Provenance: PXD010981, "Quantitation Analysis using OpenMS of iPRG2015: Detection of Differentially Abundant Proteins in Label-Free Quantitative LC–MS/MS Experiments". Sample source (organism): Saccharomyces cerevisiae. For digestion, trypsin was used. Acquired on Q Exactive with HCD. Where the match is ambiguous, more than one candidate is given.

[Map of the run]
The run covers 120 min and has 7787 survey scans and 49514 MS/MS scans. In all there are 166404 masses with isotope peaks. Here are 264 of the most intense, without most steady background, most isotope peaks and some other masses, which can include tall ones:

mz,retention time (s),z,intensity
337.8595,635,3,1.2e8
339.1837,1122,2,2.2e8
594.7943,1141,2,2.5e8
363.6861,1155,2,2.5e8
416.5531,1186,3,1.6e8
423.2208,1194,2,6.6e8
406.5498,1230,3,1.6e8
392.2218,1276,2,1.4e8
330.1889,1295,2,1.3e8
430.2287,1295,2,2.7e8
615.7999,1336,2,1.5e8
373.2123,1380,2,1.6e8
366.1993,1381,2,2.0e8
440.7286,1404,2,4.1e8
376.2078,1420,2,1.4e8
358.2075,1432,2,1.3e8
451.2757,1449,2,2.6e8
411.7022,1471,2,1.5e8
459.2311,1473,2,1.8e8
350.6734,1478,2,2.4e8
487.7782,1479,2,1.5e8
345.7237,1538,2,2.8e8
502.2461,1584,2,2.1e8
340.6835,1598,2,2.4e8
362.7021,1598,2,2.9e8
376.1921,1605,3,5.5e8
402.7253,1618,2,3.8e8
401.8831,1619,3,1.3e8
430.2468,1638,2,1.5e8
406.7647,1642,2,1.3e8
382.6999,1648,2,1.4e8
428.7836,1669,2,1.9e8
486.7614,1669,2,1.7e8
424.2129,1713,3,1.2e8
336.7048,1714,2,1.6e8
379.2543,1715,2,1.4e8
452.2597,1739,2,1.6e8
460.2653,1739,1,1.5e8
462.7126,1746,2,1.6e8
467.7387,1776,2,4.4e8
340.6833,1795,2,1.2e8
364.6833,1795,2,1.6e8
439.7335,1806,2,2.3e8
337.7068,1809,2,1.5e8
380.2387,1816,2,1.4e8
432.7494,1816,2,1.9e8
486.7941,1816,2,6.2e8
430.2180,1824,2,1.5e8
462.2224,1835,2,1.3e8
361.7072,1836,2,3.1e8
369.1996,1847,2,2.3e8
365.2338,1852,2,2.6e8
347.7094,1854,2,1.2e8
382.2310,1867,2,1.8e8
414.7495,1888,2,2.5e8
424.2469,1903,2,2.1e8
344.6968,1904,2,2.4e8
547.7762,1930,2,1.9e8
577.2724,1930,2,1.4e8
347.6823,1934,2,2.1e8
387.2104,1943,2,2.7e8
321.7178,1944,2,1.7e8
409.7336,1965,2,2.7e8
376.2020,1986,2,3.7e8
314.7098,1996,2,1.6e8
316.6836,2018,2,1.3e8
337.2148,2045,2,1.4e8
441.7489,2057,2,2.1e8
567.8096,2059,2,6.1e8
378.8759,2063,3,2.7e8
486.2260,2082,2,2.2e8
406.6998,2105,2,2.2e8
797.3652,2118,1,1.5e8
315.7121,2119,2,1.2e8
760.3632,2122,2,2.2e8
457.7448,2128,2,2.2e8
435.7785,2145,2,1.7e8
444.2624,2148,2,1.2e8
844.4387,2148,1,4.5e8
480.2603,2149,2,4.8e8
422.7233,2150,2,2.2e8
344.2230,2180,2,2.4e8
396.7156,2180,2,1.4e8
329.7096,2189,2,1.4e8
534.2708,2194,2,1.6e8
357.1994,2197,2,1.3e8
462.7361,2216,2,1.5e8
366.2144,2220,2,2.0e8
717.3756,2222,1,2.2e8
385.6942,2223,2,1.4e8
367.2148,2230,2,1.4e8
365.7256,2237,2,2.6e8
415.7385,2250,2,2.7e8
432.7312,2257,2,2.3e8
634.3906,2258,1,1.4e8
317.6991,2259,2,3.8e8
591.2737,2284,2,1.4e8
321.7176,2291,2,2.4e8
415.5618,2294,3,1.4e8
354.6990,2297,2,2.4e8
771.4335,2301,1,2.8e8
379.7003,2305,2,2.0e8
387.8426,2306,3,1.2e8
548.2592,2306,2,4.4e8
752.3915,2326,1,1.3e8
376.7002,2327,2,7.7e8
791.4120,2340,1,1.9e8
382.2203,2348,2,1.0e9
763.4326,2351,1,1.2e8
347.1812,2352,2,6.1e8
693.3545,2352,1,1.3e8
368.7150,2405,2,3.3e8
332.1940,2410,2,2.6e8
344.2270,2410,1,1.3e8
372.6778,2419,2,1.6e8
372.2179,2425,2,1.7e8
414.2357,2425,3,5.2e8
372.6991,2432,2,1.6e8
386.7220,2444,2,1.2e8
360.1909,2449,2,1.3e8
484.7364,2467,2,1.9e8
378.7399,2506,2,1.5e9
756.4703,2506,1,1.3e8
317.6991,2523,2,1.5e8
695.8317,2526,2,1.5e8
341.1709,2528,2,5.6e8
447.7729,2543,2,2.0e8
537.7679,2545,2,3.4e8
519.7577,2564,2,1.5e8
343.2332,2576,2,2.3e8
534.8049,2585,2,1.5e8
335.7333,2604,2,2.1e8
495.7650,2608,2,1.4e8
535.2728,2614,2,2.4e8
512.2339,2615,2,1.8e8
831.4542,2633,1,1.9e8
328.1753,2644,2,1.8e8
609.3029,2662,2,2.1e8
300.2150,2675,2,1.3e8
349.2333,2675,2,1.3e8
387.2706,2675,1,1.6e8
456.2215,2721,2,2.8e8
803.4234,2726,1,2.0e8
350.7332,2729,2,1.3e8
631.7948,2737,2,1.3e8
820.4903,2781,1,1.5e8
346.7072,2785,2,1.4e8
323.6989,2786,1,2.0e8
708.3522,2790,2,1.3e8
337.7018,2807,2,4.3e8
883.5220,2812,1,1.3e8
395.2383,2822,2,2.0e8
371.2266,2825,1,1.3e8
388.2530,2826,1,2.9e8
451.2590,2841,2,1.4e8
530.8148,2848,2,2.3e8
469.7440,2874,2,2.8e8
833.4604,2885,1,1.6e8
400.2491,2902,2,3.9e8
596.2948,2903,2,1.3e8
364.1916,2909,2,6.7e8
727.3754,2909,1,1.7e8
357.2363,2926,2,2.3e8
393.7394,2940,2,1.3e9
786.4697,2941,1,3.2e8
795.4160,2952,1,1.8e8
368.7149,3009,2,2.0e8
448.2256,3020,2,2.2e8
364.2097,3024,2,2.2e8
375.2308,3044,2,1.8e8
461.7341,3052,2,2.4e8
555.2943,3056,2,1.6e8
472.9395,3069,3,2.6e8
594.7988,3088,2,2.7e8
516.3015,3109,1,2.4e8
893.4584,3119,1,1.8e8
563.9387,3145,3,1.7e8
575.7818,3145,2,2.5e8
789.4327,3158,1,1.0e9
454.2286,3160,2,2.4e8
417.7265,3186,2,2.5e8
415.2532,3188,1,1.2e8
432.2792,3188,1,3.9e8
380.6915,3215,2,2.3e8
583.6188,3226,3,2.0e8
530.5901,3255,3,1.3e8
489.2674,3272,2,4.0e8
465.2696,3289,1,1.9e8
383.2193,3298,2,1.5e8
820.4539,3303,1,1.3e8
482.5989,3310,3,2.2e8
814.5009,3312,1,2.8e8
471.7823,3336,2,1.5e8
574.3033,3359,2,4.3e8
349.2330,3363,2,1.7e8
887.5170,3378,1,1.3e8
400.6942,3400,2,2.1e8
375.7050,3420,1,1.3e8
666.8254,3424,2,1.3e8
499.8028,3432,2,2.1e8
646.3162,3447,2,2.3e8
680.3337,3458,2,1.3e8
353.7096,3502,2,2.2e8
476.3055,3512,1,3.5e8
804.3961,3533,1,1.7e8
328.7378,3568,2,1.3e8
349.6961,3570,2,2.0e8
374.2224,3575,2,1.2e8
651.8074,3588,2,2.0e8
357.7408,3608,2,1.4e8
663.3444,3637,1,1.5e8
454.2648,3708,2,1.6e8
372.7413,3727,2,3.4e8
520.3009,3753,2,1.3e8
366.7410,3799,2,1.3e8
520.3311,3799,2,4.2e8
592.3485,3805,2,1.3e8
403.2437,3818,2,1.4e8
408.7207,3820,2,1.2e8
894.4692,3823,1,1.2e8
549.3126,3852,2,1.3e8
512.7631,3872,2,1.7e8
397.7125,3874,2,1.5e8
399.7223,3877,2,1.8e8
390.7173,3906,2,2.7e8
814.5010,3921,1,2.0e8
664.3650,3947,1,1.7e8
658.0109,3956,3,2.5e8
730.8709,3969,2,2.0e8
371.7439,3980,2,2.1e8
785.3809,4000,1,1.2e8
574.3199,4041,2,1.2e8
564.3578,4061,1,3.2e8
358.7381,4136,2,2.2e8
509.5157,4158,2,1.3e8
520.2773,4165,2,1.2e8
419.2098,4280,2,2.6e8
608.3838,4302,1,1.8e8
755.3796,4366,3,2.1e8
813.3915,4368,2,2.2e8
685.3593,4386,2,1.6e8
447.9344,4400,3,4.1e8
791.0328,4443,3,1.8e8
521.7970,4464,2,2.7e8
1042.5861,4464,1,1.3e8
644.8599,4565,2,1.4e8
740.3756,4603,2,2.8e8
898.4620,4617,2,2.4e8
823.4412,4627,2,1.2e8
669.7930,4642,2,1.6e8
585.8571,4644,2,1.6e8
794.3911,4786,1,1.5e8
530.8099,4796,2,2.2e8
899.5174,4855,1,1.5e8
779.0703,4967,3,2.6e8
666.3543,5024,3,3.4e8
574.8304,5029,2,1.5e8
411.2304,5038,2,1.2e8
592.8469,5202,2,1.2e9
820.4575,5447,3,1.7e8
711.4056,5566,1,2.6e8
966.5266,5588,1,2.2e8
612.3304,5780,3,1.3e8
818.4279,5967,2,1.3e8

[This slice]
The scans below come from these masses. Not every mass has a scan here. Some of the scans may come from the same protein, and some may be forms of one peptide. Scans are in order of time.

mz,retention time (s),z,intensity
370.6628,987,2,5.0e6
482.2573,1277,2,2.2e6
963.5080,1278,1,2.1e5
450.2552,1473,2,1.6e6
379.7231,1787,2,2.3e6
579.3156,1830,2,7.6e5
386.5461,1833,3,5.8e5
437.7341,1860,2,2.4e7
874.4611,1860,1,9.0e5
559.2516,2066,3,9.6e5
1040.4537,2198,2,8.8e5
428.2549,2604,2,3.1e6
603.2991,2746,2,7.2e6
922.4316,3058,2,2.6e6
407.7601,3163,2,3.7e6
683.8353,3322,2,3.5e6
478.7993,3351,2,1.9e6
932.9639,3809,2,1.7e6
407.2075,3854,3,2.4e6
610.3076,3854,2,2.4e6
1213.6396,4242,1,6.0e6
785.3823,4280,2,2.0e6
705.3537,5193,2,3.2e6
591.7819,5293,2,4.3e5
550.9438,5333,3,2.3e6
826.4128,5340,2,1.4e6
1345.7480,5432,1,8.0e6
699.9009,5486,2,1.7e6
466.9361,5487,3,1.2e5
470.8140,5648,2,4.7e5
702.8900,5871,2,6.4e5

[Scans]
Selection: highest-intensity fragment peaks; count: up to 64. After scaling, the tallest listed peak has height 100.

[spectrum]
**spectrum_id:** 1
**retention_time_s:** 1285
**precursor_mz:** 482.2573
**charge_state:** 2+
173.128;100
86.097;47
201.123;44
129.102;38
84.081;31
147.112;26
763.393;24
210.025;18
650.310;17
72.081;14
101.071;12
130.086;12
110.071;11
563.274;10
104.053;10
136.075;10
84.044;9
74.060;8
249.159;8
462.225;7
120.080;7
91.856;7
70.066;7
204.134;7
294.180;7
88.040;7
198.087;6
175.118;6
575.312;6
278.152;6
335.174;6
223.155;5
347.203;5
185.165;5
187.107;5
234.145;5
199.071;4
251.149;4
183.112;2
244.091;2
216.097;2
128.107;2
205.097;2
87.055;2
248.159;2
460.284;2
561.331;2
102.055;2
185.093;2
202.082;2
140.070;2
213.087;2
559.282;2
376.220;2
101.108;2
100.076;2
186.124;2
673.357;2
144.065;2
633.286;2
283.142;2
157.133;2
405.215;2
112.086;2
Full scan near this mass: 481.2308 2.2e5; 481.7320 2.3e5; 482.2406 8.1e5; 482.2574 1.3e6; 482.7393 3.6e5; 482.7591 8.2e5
Assignments: 147.112 y1, 234.145 y2, 462.225 y5, 563.274 y6, 650.310 y7, 763.393 y8, 201.123 b2, 129.102 y1-H2O, 130.086 y1-NH3, 633.286 y7-NH3, 183.112 b2-H2O, 74.060 a1, 173.128 a2, 198.087 internal-TGG-H2O, 202.082 internal-NS, 216.097 internal-TGG, 72.081 Imm-V, 84.081 Imm-K-NH3, 86.097 Imm-L/I, 87.055 Imm-N, 101.108 Imm-K
Peptide matches:
- TVLSTGGNSK, probability 0.99
Protein: Protein phosphatase 2C homolog 3 (PTC3, P34221)

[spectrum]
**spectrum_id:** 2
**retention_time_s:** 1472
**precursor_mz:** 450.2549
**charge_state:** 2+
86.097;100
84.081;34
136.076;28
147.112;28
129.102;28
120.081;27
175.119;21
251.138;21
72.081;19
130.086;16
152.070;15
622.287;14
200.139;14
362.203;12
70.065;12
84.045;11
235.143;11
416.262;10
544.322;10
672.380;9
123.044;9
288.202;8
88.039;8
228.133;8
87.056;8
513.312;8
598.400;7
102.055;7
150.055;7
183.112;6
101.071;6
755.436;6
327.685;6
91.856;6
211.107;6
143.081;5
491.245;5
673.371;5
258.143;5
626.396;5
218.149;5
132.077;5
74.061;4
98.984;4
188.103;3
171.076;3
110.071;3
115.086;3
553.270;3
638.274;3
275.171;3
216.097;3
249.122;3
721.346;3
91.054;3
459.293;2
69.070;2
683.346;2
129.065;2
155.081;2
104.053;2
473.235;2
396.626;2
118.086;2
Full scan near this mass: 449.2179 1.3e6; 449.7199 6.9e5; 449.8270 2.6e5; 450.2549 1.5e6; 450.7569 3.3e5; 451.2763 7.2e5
Assignments: 175.119 y1, 288.202 y2, 416.262 y3, 544.322 y4, 672.380 y5, 228.133 b2, 211.107 b2-NH3, 200.139 a2, 84.045 Imm-Q-NH3, 86.097 Imm-L/I, 87.056 Imm-N, 101.071 Imm-Q
Peptide matches:
- LNQQQLR, probability 0.99
Protein: Chromatin-remodeling ATPase INO80 (INO80, P53115)

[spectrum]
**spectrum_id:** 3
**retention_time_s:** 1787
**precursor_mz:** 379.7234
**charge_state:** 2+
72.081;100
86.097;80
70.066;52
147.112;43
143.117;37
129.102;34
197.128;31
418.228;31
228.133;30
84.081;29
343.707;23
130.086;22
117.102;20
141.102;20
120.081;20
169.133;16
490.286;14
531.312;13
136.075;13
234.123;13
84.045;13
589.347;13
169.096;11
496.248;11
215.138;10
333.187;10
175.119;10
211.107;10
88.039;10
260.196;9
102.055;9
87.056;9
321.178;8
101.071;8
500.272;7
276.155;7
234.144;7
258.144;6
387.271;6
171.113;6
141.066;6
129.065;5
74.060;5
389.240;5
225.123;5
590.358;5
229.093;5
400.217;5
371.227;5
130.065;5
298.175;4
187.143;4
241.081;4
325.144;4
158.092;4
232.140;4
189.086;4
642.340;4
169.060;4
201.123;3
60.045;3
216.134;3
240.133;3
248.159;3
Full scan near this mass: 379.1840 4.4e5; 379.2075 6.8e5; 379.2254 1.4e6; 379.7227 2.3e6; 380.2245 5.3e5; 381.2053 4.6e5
Assignments: 147.112 y1, 234.144 y2, 321.178 y3, 418.228 y4, 531.312 y5, 228.133 b2, 129.102 y1-H2O, 130.086 y1-NH3, 216.134 y2-H2O, 400.217 y4-H2O, 642.340 y6-NH3, 211.107 b2-NH3, 298.175 internal-IPS, 60.045 Imm-S, 70.066 Imm-P, 72.081 Imm-V, 84.045 Imm-Q-NH3, 84.081 Imm-K-NH3, 86.097 Imm-L/I, 101.071 Imm-Q
Peptide matches:
- VQIPSSK, probability 0.98
Protein: Protein OPI10 (OPI10, Q08202)

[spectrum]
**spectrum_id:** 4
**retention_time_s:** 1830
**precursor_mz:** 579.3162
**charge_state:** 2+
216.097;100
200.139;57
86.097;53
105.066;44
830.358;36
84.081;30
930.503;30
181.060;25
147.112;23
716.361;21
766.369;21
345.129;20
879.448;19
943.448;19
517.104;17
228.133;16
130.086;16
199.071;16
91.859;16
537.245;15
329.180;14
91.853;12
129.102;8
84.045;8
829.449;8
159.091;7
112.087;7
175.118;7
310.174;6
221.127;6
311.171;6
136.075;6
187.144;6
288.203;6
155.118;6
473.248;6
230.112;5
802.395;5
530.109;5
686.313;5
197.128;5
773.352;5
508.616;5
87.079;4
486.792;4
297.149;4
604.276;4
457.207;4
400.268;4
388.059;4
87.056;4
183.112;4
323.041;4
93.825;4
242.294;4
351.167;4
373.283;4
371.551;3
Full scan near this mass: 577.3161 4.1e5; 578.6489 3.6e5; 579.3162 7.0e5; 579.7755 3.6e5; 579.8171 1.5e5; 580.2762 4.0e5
Assignments: 147.112 y1, 400.268 y3, 716.361 y6, 829.449 y7, 930.503 y8, 228.133 b2, 329.180 b3, 129.102 y1-H2O, 130.086 y1-NH3, 311.171 b3-H2O, 87.056 a1, 200.139 a2, 84.081 Imm-K-NH3, 86.097 Imm-L/I, 112.087 Imm-R-NH3
Peptide matches:
- NITINSDRPK, probability 0.99
Protein: Chromatin-remodeling ATPase INO80 (INO80, P53115)

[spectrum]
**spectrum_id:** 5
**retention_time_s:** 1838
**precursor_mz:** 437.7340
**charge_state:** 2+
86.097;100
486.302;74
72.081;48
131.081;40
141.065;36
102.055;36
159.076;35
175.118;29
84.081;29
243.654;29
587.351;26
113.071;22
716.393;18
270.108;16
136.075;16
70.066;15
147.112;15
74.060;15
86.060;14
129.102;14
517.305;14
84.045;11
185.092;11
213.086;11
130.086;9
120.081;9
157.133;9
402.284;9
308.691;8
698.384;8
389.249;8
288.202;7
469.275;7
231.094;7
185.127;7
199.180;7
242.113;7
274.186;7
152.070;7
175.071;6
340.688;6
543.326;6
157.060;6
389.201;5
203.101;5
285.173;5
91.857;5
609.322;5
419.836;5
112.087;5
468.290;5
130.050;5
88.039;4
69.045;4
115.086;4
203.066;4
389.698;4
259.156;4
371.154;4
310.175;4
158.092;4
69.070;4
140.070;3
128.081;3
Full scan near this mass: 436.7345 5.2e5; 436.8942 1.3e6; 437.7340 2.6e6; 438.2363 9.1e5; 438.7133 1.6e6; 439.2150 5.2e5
Assignments: 175.118 y1, 288.202 y2, 389.249 y3, 486.302 y4, 243.654 y4 2+, 587.351 y5, 716.393 y6, 159.076 b2, 158.092 y1-NH3, 468.290 y4-H2O, 469.275 y4-NH3, 285.173 y5-H2O 2+, 698.384 y6-H2O, 141.065 b2-H2O, 270.108 b3-H2O, 371.154 b4-H2O, 131.081 a2, 70.066 Imm-P, 74.060 Imm-T, 84.045 Imm-E-H2O, 86.097 Imm-L/I, 102.055 Imm-E, 112.087 Imm-R-NH3
Peptide matches:
- GTETPTLR, probability 0.99
Protein: Pyruvate dehydrogenase E1 component subunit alpha, mitochondrial (PDA1, P16387)

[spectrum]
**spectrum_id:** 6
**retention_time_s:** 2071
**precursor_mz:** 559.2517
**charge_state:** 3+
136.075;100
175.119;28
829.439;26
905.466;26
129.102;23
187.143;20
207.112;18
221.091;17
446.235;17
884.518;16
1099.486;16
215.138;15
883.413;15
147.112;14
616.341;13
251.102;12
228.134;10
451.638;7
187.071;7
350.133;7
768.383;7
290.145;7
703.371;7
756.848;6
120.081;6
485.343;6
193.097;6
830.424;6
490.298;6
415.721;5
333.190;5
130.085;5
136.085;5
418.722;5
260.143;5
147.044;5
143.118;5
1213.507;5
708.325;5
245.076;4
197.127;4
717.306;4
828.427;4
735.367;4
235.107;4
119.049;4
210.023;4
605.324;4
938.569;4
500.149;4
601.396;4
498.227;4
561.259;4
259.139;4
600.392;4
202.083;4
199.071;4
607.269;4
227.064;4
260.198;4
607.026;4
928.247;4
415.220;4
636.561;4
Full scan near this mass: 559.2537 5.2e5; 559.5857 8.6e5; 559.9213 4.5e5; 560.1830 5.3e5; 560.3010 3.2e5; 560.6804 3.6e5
Assignments: 147.112 y1, 490.298 y4, 605.324 y5, 768.383 y6, 883.413 y7, 1099.486 y9, 607.269 y10 2+, 756.848 y13 2+, 221.091 b2, 350.133 b3, 129.102 y1-H2O, 130.085 y1-NH3, 193.097 a2, 136.075 Imm-Y
Peptide matches:
- YGEINSEDYDNKTK, probability 0.99
Protein: Signal recognition particle subunit SRP68 (SRP68, P38687)

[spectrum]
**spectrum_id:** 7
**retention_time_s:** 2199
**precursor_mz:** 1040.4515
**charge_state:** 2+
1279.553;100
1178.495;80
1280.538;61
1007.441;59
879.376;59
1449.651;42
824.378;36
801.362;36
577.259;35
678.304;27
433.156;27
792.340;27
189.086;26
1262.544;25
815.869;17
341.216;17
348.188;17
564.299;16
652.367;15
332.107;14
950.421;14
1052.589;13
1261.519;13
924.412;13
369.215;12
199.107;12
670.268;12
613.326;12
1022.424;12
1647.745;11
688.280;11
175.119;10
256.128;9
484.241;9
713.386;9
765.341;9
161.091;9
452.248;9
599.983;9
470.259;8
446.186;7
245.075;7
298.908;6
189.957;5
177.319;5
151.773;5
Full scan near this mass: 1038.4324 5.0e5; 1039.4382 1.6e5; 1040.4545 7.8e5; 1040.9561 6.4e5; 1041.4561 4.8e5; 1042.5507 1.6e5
Assignments: 348.188 y3, 577.259 y5, 678.304 y6, 792.340 y7, 879.376 y8, 950.421 y9, 1007.441 y10, 1178.495 y12, 1279.553 y13, 1449.651 y15, 1647.745 y17, 824.378 y17 2+, 189.086 b2, 433.156 b4, 688.280 b7, 801.362 b8, 446.186 y4-NH3, 1261.519 y13-H2O, 1262.544 y13-NH3, 815.869 y17-NH3 2+, 670.268 b7-H2O, 161.091 a2, 199.107 internal-PT, 245.075 internal-ED, 256.128 internal-PTG, 332.107 internal-SED, 369.215 internal-PTGL, 470.259 internal-PTGLT
Peptide matches:
- TSEDPTGLTGNGASNTNDSNK, probability 0.99
Protein: Damage response protein 1 (DAP1, Q12091)

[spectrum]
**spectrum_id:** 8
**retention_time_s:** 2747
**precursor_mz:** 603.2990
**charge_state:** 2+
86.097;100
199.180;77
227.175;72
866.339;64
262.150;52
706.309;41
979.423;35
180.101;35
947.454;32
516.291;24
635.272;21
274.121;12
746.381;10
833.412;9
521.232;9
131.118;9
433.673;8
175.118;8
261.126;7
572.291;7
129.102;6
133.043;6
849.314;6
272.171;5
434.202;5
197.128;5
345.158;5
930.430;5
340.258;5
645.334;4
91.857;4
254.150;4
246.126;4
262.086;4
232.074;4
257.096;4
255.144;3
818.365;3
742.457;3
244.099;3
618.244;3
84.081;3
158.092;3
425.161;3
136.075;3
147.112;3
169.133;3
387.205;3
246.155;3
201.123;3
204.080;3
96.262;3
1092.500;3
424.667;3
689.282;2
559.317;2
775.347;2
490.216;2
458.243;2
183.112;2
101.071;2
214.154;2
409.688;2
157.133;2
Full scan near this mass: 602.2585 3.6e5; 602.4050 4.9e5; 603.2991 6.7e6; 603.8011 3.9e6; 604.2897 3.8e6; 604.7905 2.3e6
Assignments: 175.118 y1, 262.150 y2, 434.202 y4, 521.232 y5, 635.272 y6, 706.309 y7, 866.339 y8, 433.673 y8 2+, 979.423 y9, 490.216 y9 2+, 1092.500 y10, 227.175 b2, 340.258 b3, 158.092 y1-NH3, 618.244 y6-NH3, 689.282 y7-NH3, 849.314 y8-NH3, 424.667 y8-H2O 2+, 425.161 y8-NH3 2+, 199.180 a2, 204.080 internal-C(+57.02)A-CO, 232.074 internal-C(+57.02)A, 246.126 internal-IC(+57.02)-CO, 274.121 internal-IC(+57.02), 345.158 internal-IC(+57.02)A, 387.205 internal-LIC(+57.02), 458.243 internal-LIC(+57.02)A, 86.097 Imm-L/I, 133.043 Imm-C(cam)
Peptide matches:
- LLIC(+57.02)ANSGDSR, probability 0.99
Protein: Protein phosphatase 2C homolog 3 (PTC3, P34221)

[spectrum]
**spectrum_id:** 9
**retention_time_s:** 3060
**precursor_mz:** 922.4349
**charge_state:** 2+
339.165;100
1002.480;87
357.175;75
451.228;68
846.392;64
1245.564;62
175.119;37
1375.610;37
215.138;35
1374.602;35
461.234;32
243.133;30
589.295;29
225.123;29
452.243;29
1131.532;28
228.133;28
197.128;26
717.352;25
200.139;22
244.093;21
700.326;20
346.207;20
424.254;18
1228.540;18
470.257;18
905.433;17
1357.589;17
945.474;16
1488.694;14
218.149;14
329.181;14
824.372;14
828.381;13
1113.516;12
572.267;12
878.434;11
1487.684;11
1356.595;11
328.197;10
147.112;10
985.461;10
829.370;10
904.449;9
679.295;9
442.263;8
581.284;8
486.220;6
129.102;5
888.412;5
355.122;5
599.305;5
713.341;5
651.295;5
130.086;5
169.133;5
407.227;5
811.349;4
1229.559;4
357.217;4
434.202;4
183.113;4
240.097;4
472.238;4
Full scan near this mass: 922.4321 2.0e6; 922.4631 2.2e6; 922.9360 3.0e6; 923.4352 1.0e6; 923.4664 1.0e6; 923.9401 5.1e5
Assignments: 147.112 y1, 218.149 y2, 346.207 y3, 461.234 y4, 589.295 y5, 717.352 y6, 846.392 y7, 945.474 y8, 1002.480 y9, 1131.532 y10, 1245.564 y11, 1374.602 y12, 1487.684 y13, 243.133 b2, 357.175 b3, 470.257 b4, 599.305 b5, 713.341 b6, 129.102 y1-H2O, 130.086 y1-NH3, 200.139 y2-H2O, 328.197 y3-H2O, 572.267 y5-NH3, 700.326 y6-NH3, 828.381 y7-H2O, 829.370 y7-NH3, 985.461 y9-NH3, 1113.516 y10-H2O, 1228.540 y11-NH3, 1356.595 y12-H2O, 1357.589 y12-NH3, 679.295 y12-NH3 2+, 225.123 b2-H2O, 339.165 b3-H2O, 452.243 b4-H2O, 581.284 b5-H2O, 824.372 b7-H2O, 215.138 a2, 329.181 a3, 442.263 a4, 228.133 internal-LN, 244.093 internal-EN, 486.220 internal-LENE, 1375.610 y12 M+1, 1488.694 y13 M+1
Peptide matches:
- ELNLENEGVEQQDQAK, probability 0.99
Protein: Methionine aminopeptidase 2 (MAP2, P38174)

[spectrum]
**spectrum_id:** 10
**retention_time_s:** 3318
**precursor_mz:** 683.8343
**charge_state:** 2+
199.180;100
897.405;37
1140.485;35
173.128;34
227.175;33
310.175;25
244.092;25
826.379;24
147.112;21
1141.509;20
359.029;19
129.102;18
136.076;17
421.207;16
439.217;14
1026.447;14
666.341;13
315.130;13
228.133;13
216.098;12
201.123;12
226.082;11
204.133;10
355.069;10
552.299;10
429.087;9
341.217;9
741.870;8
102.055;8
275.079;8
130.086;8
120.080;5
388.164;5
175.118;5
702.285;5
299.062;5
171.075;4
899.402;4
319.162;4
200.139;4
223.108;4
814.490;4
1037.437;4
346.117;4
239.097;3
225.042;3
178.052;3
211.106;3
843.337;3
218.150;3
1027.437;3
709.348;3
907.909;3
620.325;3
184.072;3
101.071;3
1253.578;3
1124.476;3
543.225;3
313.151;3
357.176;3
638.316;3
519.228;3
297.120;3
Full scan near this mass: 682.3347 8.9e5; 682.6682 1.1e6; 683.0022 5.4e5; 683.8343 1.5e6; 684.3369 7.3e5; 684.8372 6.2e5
Assignments: 147.112 y1, 310.175 y2, 439.217 y3, 552.299 y4, 666.341 y5, 826.379 y6, 897.405 y7, 1026.447 y8, 1140.485 y9, 1253.578 y10, 227.175 b2, 341.217 b3, 129.102 y1-H2O, 130.086 y1-NH3, 421.207 y3-H2O, 199.180 a2, 200.139 internal-LN-CO, 216.098 internal-NE-CO, 226.082 internal-NE-H2O, 228.133 internal-LN, 244.092 internal-NE, 275.079 internal-C(+57.02)N, 297.120 internal-NEA-H2O, 315.130 internal-NEA, 346.117 internal-AC(+57.02)N, 357.176 internal-LNE, 388.164 internal-C(+57.02)NI, 102.055 Imm-E, 136.076 Imm-Y
Peptide matches:
- LLNEAC(+57.02)NIEYK, probability 0.99
Protein: Protein DOM34 (DOM34, P33309)

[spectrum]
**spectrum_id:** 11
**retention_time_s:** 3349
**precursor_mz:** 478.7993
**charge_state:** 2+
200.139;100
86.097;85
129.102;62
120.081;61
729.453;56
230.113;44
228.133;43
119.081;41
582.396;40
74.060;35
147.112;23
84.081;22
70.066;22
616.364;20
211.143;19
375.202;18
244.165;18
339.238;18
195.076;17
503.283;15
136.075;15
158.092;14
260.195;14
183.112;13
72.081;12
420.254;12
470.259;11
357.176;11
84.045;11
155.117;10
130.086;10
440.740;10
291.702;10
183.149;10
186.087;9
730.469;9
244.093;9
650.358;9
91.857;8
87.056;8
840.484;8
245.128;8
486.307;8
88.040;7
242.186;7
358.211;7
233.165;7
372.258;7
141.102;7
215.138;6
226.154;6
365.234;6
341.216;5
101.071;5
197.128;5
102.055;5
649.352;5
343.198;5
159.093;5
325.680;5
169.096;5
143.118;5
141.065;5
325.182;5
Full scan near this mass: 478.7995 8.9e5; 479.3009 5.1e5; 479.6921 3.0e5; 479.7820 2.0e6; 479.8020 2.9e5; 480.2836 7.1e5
Assignments: 147.112 y1, 244.165 y2, 372.258 y3, 582.396 y5, 291.702 y5 2+, 365.234 y6 2+, 228.133 b2, 375.202 b3, 129.102 y1-H2O, 130.086 y1-NH3, 226.154 y2-H2O, 87.056 a1, 200.139 a2, 183.149 internal-PL-CO, 211.143 internal-PL, 242.186 internal-LK, 245.128 internal-FP, 339.238 internal-PLK, 358.211 internal-LFP, 486.307 internal-FPLK, 70.066 Imm-P, 84.081 Imm-K-NH3, 86.097 Imm-L/I, 120.081 Imm-F
Peptide matches:
- NLFPLKPK, probability 0.99
Protein: Signal recognition particle subunit SRP68 (SRP68, P38687)

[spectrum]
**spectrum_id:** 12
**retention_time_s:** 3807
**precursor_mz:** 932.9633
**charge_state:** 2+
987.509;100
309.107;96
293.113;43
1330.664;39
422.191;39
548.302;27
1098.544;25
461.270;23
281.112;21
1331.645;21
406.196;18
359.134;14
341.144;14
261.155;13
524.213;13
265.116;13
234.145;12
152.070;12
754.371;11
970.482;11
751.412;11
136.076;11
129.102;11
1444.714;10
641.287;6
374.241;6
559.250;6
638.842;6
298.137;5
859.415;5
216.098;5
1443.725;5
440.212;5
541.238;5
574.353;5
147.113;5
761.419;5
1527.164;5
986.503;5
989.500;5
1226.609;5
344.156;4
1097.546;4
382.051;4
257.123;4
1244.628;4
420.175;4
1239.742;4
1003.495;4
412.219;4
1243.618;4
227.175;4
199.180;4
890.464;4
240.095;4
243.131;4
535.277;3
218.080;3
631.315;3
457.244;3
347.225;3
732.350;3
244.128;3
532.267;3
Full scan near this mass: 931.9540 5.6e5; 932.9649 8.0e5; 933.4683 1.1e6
Assignments: -
Peptide matches: not identified

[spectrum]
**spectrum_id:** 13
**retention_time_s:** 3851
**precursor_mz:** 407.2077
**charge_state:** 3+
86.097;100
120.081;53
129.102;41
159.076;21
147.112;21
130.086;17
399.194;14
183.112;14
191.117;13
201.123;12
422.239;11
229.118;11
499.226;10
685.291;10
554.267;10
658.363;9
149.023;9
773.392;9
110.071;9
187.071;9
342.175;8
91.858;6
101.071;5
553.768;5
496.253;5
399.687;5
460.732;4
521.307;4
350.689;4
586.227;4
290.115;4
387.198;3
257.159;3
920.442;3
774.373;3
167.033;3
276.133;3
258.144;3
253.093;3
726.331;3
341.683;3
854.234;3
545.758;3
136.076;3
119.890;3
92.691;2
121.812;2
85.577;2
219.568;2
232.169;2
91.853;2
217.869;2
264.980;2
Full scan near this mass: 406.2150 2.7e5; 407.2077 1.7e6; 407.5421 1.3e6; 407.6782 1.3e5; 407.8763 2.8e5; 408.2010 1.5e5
Assignments: 147.112 y1, 422.239 y3, 521.307 y4, 658.363 y5, 773.392 y6, 387.198 y6 2+, 460.732 y7 2+, 496.253 y8 2+, 553.768 y9 2+, 229.118 b2, 399.687 b7 2+, 129.102 y1-H2O, 130.086 y1-NH3, 257.159 y2-H2O, 258.144 y2-NH3, 201.123 a2, 159.076 internal-DA-CO, 187.071 internal-DA, 253.093 internal-DH, 276.133 internal-FQ, 499.226 internal-FDHV, 86.097 Imm-L/I, 101.071 Imm-Q, 110.071 Imm-H, 120.081 Imm-F
Peptide matches:
- LDAFDHVFQK, probability 0.99
Protein: NADPH-dependent methylglyoxal reductase GRE2 (GRE2, Q12068)

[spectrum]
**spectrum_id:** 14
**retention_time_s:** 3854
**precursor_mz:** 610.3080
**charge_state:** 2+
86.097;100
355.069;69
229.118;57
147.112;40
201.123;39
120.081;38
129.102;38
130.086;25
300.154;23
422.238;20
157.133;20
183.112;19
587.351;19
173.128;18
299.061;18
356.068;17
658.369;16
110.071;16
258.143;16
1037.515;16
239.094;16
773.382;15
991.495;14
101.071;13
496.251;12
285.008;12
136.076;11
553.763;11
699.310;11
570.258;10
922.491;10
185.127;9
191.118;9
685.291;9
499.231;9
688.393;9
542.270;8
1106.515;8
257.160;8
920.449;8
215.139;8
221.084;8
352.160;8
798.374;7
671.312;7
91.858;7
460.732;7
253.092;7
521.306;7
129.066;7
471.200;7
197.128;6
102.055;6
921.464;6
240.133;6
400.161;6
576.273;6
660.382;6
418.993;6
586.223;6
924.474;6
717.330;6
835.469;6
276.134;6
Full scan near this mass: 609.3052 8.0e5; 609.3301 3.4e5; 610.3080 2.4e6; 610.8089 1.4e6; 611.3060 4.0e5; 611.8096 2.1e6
Same neutral mass as scan 13, in a different charge state and at about the same time. Recurring here: that scan's b2, y1, y3, y4, y5, y7 2+, y8 2+ and y9 2+.
Assignments: 147.112 y1, 422.238 y3, 521.306 y4, 658.369 y5, 920.449 y7, 460.732 y7 2+, 991.495 y8, 496.251 y8 2+, 1106.515 y9, 553.763 y9 2+, 229.118 b2, 300.154 b3, 699.310 b6, 798.374 b7, 129.102 y1-H2O, 130.086 y1-NH3, 257.160 y2-H2O, 258.143 y2-NH3, 201.123 a2, 671.312 a6, 253.092 internal-DH, 276.134 internal-FQ, 352.160 internal-DHV, 400.161 internal-FDH, 471.200 internal-AFDH, 499.231 internal-FDHV, 86.097 Imm-L/I, 101.071 Imm-Q, 110.071 Imm-H, 120.081 Imm-F
Peptide matches:
- LDAFDHVFQK, probability 0.99
Protein: NADPH-dependent methylglyoxal reductase GRE2 (GRE2, Q12068)

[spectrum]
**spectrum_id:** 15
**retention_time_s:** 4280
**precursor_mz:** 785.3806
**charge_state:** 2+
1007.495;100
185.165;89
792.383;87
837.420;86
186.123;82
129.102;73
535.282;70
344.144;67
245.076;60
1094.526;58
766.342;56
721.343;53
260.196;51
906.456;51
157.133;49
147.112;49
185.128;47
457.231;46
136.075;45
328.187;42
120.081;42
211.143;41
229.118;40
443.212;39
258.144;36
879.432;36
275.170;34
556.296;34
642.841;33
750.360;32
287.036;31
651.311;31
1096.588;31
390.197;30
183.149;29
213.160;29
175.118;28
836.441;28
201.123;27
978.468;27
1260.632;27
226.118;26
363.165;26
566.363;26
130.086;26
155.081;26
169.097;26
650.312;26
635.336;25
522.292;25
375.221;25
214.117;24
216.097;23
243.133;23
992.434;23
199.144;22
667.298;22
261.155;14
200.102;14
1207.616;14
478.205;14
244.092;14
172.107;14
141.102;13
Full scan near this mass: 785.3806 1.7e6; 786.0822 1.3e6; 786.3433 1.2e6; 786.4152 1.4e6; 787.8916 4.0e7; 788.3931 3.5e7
Assignments: 175.118 y1, 766.342 y6, 879.432 y7, 1007.495 y8, 1094.526 y9, 1207.616 y10, 721.343 y12 2+, 200.102 b2, 363.165 b3, 172.107 a2, 120.081 Imm-F, 136.075 Imm-Y
Peptide matches:
- QAYLSQLNSEFNR, probability 0.90
Protein: Chromatin-remodeling ATPase INO80 (INO80, P53115)

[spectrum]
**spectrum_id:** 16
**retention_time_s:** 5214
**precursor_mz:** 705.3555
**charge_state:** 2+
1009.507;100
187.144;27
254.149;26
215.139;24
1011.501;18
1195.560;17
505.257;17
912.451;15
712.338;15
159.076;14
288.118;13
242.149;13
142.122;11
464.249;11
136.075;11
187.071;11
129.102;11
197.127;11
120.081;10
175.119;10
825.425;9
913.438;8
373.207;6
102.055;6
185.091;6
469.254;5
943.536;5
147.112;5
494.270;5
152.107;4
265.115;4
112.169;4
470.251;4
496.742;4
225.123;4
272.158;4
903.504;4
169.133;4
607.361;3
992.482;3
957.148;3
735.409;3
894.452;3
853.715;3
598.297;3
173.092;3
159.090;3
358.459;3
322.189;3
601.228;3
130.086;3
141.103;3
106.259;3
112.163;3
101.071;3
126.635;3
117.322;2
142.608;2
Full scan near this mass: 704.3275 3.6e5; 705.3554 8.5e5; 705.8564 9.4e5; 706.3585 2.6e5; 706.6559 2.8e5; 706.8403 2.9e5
Assignments: 175.119 y1, 322.189 y2, 469.254 y3, 598.297 y4, 712.338 y5, 825.425 y6, 912.451 y7, 1009.507 y8, 505.257 y8 2+, 1195.560 y10, 215.139 b2, 272.158 b3, 894.452 y7-H2O, 992.482 y8-NH3, 496.742 y8-NH3 2+, 197.127 b2-H2O, 254.149 b3-H2O, 187.144 a2, 159.076 internal-TG, 185.091 internal-PS, 187.071 internal-GE, 288.118 internal-TGE, 102.055 Imm-E, 120.081 Imm-F
Peptide matches:
- LTGEPSLNEFFR, probability 0.99
Protein: Chromatin-remodeling ATPase INO80 (INO80, P53115)

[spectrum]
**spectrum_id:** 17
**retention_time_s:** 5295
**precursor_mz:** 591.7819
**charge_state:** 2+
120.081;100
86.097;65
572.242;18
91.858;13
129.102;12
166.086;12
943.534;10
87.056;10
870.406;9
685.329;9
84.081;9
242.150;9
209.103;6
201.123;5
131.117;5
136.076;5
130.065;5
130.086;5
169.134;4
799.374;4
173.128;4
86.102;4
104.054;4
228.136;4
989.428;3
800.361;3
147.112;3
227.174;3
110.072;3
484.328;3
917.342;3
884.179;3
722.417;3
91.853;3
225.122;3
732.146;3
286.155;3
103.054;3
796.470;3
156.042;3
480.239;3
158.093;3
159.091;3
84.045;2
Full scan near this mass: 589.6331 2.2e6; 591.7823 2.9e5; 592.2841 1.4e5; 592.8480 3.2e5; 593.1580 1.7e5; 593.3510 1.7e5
Assignments: 166.086 y1, 209.103 b2, 572.242 b5, 685.329 b6, 799.374 b7, 870.406 b8, 228.136 internal-IN, 84.045 Imm-E-H2O, 86.097 Imm-L/I, 87.056 Imm-N, 110.072 Imm-H, 120.081 Imm-F, 136.076 Imm-Y
Peptide matches:
- HAEYAINAFF, probability 0.99
Protein: Lipid droplet-associated triacylglycerol lipase (YPR147C, Q06522)

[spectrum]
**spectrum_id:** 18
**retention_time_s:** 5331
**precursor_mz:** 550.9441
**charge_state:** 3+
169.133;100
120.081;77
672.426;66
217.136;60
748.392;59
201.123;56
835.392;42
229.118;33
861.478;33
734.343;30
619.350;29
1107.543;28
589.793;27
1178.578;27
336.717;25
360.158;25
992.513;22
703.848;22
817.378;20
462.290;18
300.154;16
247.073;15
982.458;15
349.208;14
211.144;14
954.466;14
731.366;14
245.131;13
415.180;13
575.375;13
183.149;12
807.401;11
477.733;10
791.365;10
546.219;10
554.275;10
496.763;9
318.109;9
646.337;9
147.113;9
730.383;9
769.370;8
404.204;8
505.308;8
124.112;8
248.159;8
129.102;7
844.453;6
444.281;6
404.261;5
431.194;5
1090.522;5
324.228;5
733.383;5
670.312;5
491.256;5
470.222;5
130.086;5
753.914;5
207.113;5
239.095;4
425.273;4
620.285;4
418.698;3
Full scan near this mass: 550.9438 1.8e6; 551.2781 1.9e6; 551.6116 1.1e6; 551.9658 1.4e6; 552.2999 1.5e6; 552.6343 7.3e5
Assignments: 147.113 y1, 404.261 y3, 505.308 y4, 619.350 y5, 748.392 y6, 861.478 y7, 992.513 y8, 496.763 y8 2+, 1107.543 y9, 554.275 y9 2+, 1178.578 y10, 589.793 y10 2+, 646.337 y11 2+, 703.848 y12 2+, 769.370 y13 2+, 245.131 b2, 360.158 b3, 129.102 y1-H2O, 130.086 y1-NH3, 730.383 y6-H2O, 731.366 y6-NH3, 844.453 y7-NH3, 1090.522 y9-NH3, 217.136 a2, 300.154 internal-DIA, 318.109 internal-ADM, 415.180 internal-DIAD, 431.194 internal-MDIA
Peptide matches:
- LMDIADMIENTTRK, probability 0.99
Protein: Methionine aminopeptidase 2 (MAP2, P38174)

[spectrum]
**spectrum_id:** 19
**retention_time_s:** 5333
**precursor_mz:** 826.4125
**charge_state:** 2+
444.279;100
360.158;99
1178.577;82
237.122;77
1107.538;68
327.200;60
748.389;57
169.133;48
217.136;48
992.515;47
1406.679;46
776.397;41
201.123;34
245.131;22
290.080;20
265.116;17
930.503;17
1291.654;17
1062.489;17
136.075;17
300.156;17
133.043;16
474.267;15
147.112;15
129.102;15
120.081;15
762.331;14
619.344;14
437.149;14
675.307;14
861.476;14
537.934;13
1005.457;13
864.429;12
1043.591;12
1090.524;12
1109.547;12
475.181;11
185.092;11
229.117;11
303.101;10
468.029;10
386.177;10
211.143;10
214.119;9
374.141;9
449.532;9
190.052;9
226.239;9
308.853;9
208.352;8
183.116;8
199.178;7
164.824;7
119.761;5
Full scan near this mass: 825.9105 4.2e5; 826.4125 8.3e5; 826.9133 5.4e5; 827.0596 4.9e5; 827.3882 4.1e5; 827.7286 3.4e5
Assignments: 147.112 y1, 619.344 y5, 748.389 y6, 861.476 y7, 992.515 y8, 1107.538 y9, 1178.577 y10, 1291.654 y11, 1406.679 y12, 245.131 b2, 360.158 b3, 129.102 y1-H2O, 1090.524 y9-NH3, 217.136 a2, 201.123 internal-DI-CO, 229.117 internal-DI, 300.156 internal-DIA
Peptide matches:
- LMDIADMIENTTRK with an M+1 precursor, probability 0.99
Protein: Methionine aminopeptidase 2 (MAP2, P38174)

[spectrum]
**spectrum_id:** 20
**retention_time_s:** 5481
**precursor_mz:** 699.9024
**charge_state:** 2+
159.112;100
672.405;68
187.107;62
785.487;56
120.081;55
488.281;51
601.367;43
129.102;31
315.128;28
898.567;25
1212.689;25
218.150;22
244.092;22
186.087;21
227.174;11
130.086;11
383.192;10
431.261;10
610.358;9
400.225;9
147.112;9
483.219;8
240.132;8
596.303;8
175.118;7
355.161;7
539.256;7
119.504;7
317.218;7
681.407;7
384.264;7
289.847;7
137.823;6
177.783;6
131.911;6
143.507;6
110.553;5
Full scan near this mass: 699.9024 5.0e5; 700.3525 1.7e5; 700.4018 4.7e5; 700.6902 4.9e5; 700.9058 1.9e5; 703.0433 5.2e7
Assignments: 147.112 y1, 218.150 y2, 317.218 y3, 431.261 y4, 488.281 y5, 601.367 y6, 672.405 y7, 785.487 y8, 898.567 y9, 1212.689 y12, 187.107 b2, 129.102 y1-H2O, 130.086 y1-NH3, 240.132 b3-H2O, 355.161 b4-NH3, 483.219 b5-H2O, 596.303 b6-H2O, 159.112 a2, 186.087 internal-AN, 227.174 internal-LL, 244.092 internal-NE, 315.128 internal-ANE
Peptide matches:
- SVANELLALGNVAK, probability 0.99
Protein: Putative flavin carrier protein 3 (FLC3, P53121)

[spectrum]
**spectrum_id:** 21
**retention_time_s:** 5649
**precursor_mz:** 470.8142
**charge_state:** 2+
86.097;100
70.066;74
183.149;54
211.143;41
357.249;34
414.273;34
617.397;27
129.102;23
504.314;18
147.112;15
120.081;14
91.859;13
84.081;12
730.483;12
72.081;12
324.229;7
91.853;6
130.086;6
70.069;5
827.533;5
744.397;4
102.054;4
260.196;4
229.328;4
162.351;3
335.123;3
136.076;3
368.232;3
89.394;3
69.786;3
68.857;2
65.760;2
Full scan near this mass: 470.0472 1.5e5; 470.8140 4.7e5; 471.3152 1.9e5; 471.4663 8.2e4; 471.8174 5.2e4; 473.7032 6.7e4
Assignments: 147.112 y1, 260.196 y2, 357.249 y3, 504.314 y4, 617.397 y5, 730.483 y6, 827.533 y7, 414.273 y7 2+, 211.143 b2, 324.229 b3, 129.102 y1-H2O, 130.086 y1-NH3, 183.149 a2, 70.066 Imm-P, 84.081 Imm-K-NH3, 86.097 Imm-L/I, 120.081 Imm-F
Peptide matches:
- IPIIFPLK, probability 0.99
Protein: Protein SPP41 (SPP41, P38904)

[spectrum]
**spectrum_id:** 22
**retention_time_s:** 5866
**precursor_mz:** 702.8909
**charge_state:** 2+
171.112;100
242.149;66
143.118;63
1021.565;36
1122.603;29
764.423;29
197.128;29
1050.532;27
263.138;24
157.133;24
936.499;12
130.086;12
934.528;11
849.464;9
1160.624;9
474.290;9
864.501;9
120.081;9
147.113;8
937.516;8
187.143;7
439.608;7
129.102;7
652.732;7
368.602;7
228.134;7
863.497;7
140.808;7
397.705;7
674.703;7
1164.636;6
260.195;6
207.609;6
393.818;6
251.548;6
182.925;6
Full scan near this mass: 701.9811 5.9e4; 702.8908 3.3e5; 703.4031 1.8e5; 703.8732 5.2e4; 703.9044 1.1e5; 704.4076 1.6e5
Assignments: 147.113 y1, 260.195 y2, 474.290 y4, 849.464 y7, 936.499 y8, 1050.532 y9, 171.112 b2, 242.149 b3, 129.102 y1-H2O, 130.086 y1-NH3, 143.118 a2, 228.134 internal-LN, 120.081 Imm-F
Peptide matches:
- GLALNSFDLDVIK, probability 0.99
Protein: Damage response protein 1 (DAP1, Q12091)

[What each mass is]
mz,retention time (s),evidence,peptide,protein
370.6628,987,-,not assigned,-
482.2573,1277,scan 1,TVLSTGGNSK,PTC3
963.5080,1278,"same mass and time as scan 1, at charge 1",TVLSTGGNSK,PTC3
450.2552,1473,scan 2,LNQQQLR,INO80
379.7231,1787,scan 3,VQIPSSK,OPI10
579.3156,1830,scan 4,NITINSDRPK,INO80
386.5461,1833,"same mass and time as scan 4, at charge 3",NITINSDRPK,INO80
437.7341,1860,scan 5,GTETPTLR,PDA1
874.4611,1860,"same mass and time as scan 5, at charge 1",GTETPTLR,PDA1
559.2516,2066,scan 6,YGEINSEDYDNKTK,SRP68
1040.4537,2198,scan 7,TSEDPTGLTGNGASNTNDSNK,DAP1
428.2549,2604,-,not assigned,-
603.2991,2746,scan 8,LLIC(+57.02)ANSGDSR,PTC3
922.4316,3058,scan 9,ELNLENEGVEQQDQAK,MAP2
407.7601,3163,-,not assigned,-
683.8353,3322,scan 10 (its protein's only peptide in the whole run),LLNEAC(+57.02)NIEYK,DOM34 (rests on one peptide)
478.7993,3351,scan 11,NLFPLKPK,SRP68
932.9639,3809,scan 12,not assigned,-
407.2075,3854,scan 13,LDAFDHVFQK,GRE2
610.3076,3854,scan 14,LDAFDHVFQK,GRE2
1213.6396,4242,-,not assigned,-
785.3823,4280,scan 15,QAYLSQLNSEFNR,INO80
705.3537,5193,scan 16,LTGEPSLNEFFR,INO80
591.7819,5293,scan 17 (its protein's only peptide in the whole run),HAEYAINAFF,YPR147C (rests on one peptide)
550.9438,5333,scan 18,LMDIADMIENTTRK,MAP2
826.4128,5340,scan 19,LMDIADMIENTTRK with an M+1 precursor,MAP2
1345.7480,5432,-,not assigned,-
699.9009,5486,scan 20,SVANELLALGNVAK,FLC3
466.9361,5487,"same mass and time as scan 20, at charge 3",SVANELLALGNVAK,FLC3
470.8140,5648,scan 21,IPIIFPLK,SPP41
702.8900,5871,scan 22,GLALNSFDLDVIK,DAP1

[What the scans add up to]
- Scans 1 and 8: 2 peptides of Protein phosphatase 2C homolog 3 (PTC3, P34221). These scans cover residues 133-153 of its 468 residues.
- Scans 2, 4, 15 and 16: 4 peptides of Chromatin-remodeling ATPase INO80 (INO80, P53115). These scans cover residues 47-59, 325-334, 916-922 and 1131-1142 of its 1489 residues.
- Scans 6 and 11: 2 peptides of Signal recognition particle subunit SRP68 (SRP68, P38687). These scans cover residues 59-72 and 526-533 of its 599 residues.
- Scans 7 and 22: 2 peptides of Damage response protein 1 (DAP1, Q12091). These scans cover residues 14-34 and 95-107 of its 152 residues.
- Scans 9, 18 and 19: 2 peptides of Methionine aminopeptidase 2 (MAP2, P38174). These scans cover residues 16-31 and 129-142 of its 421 residues.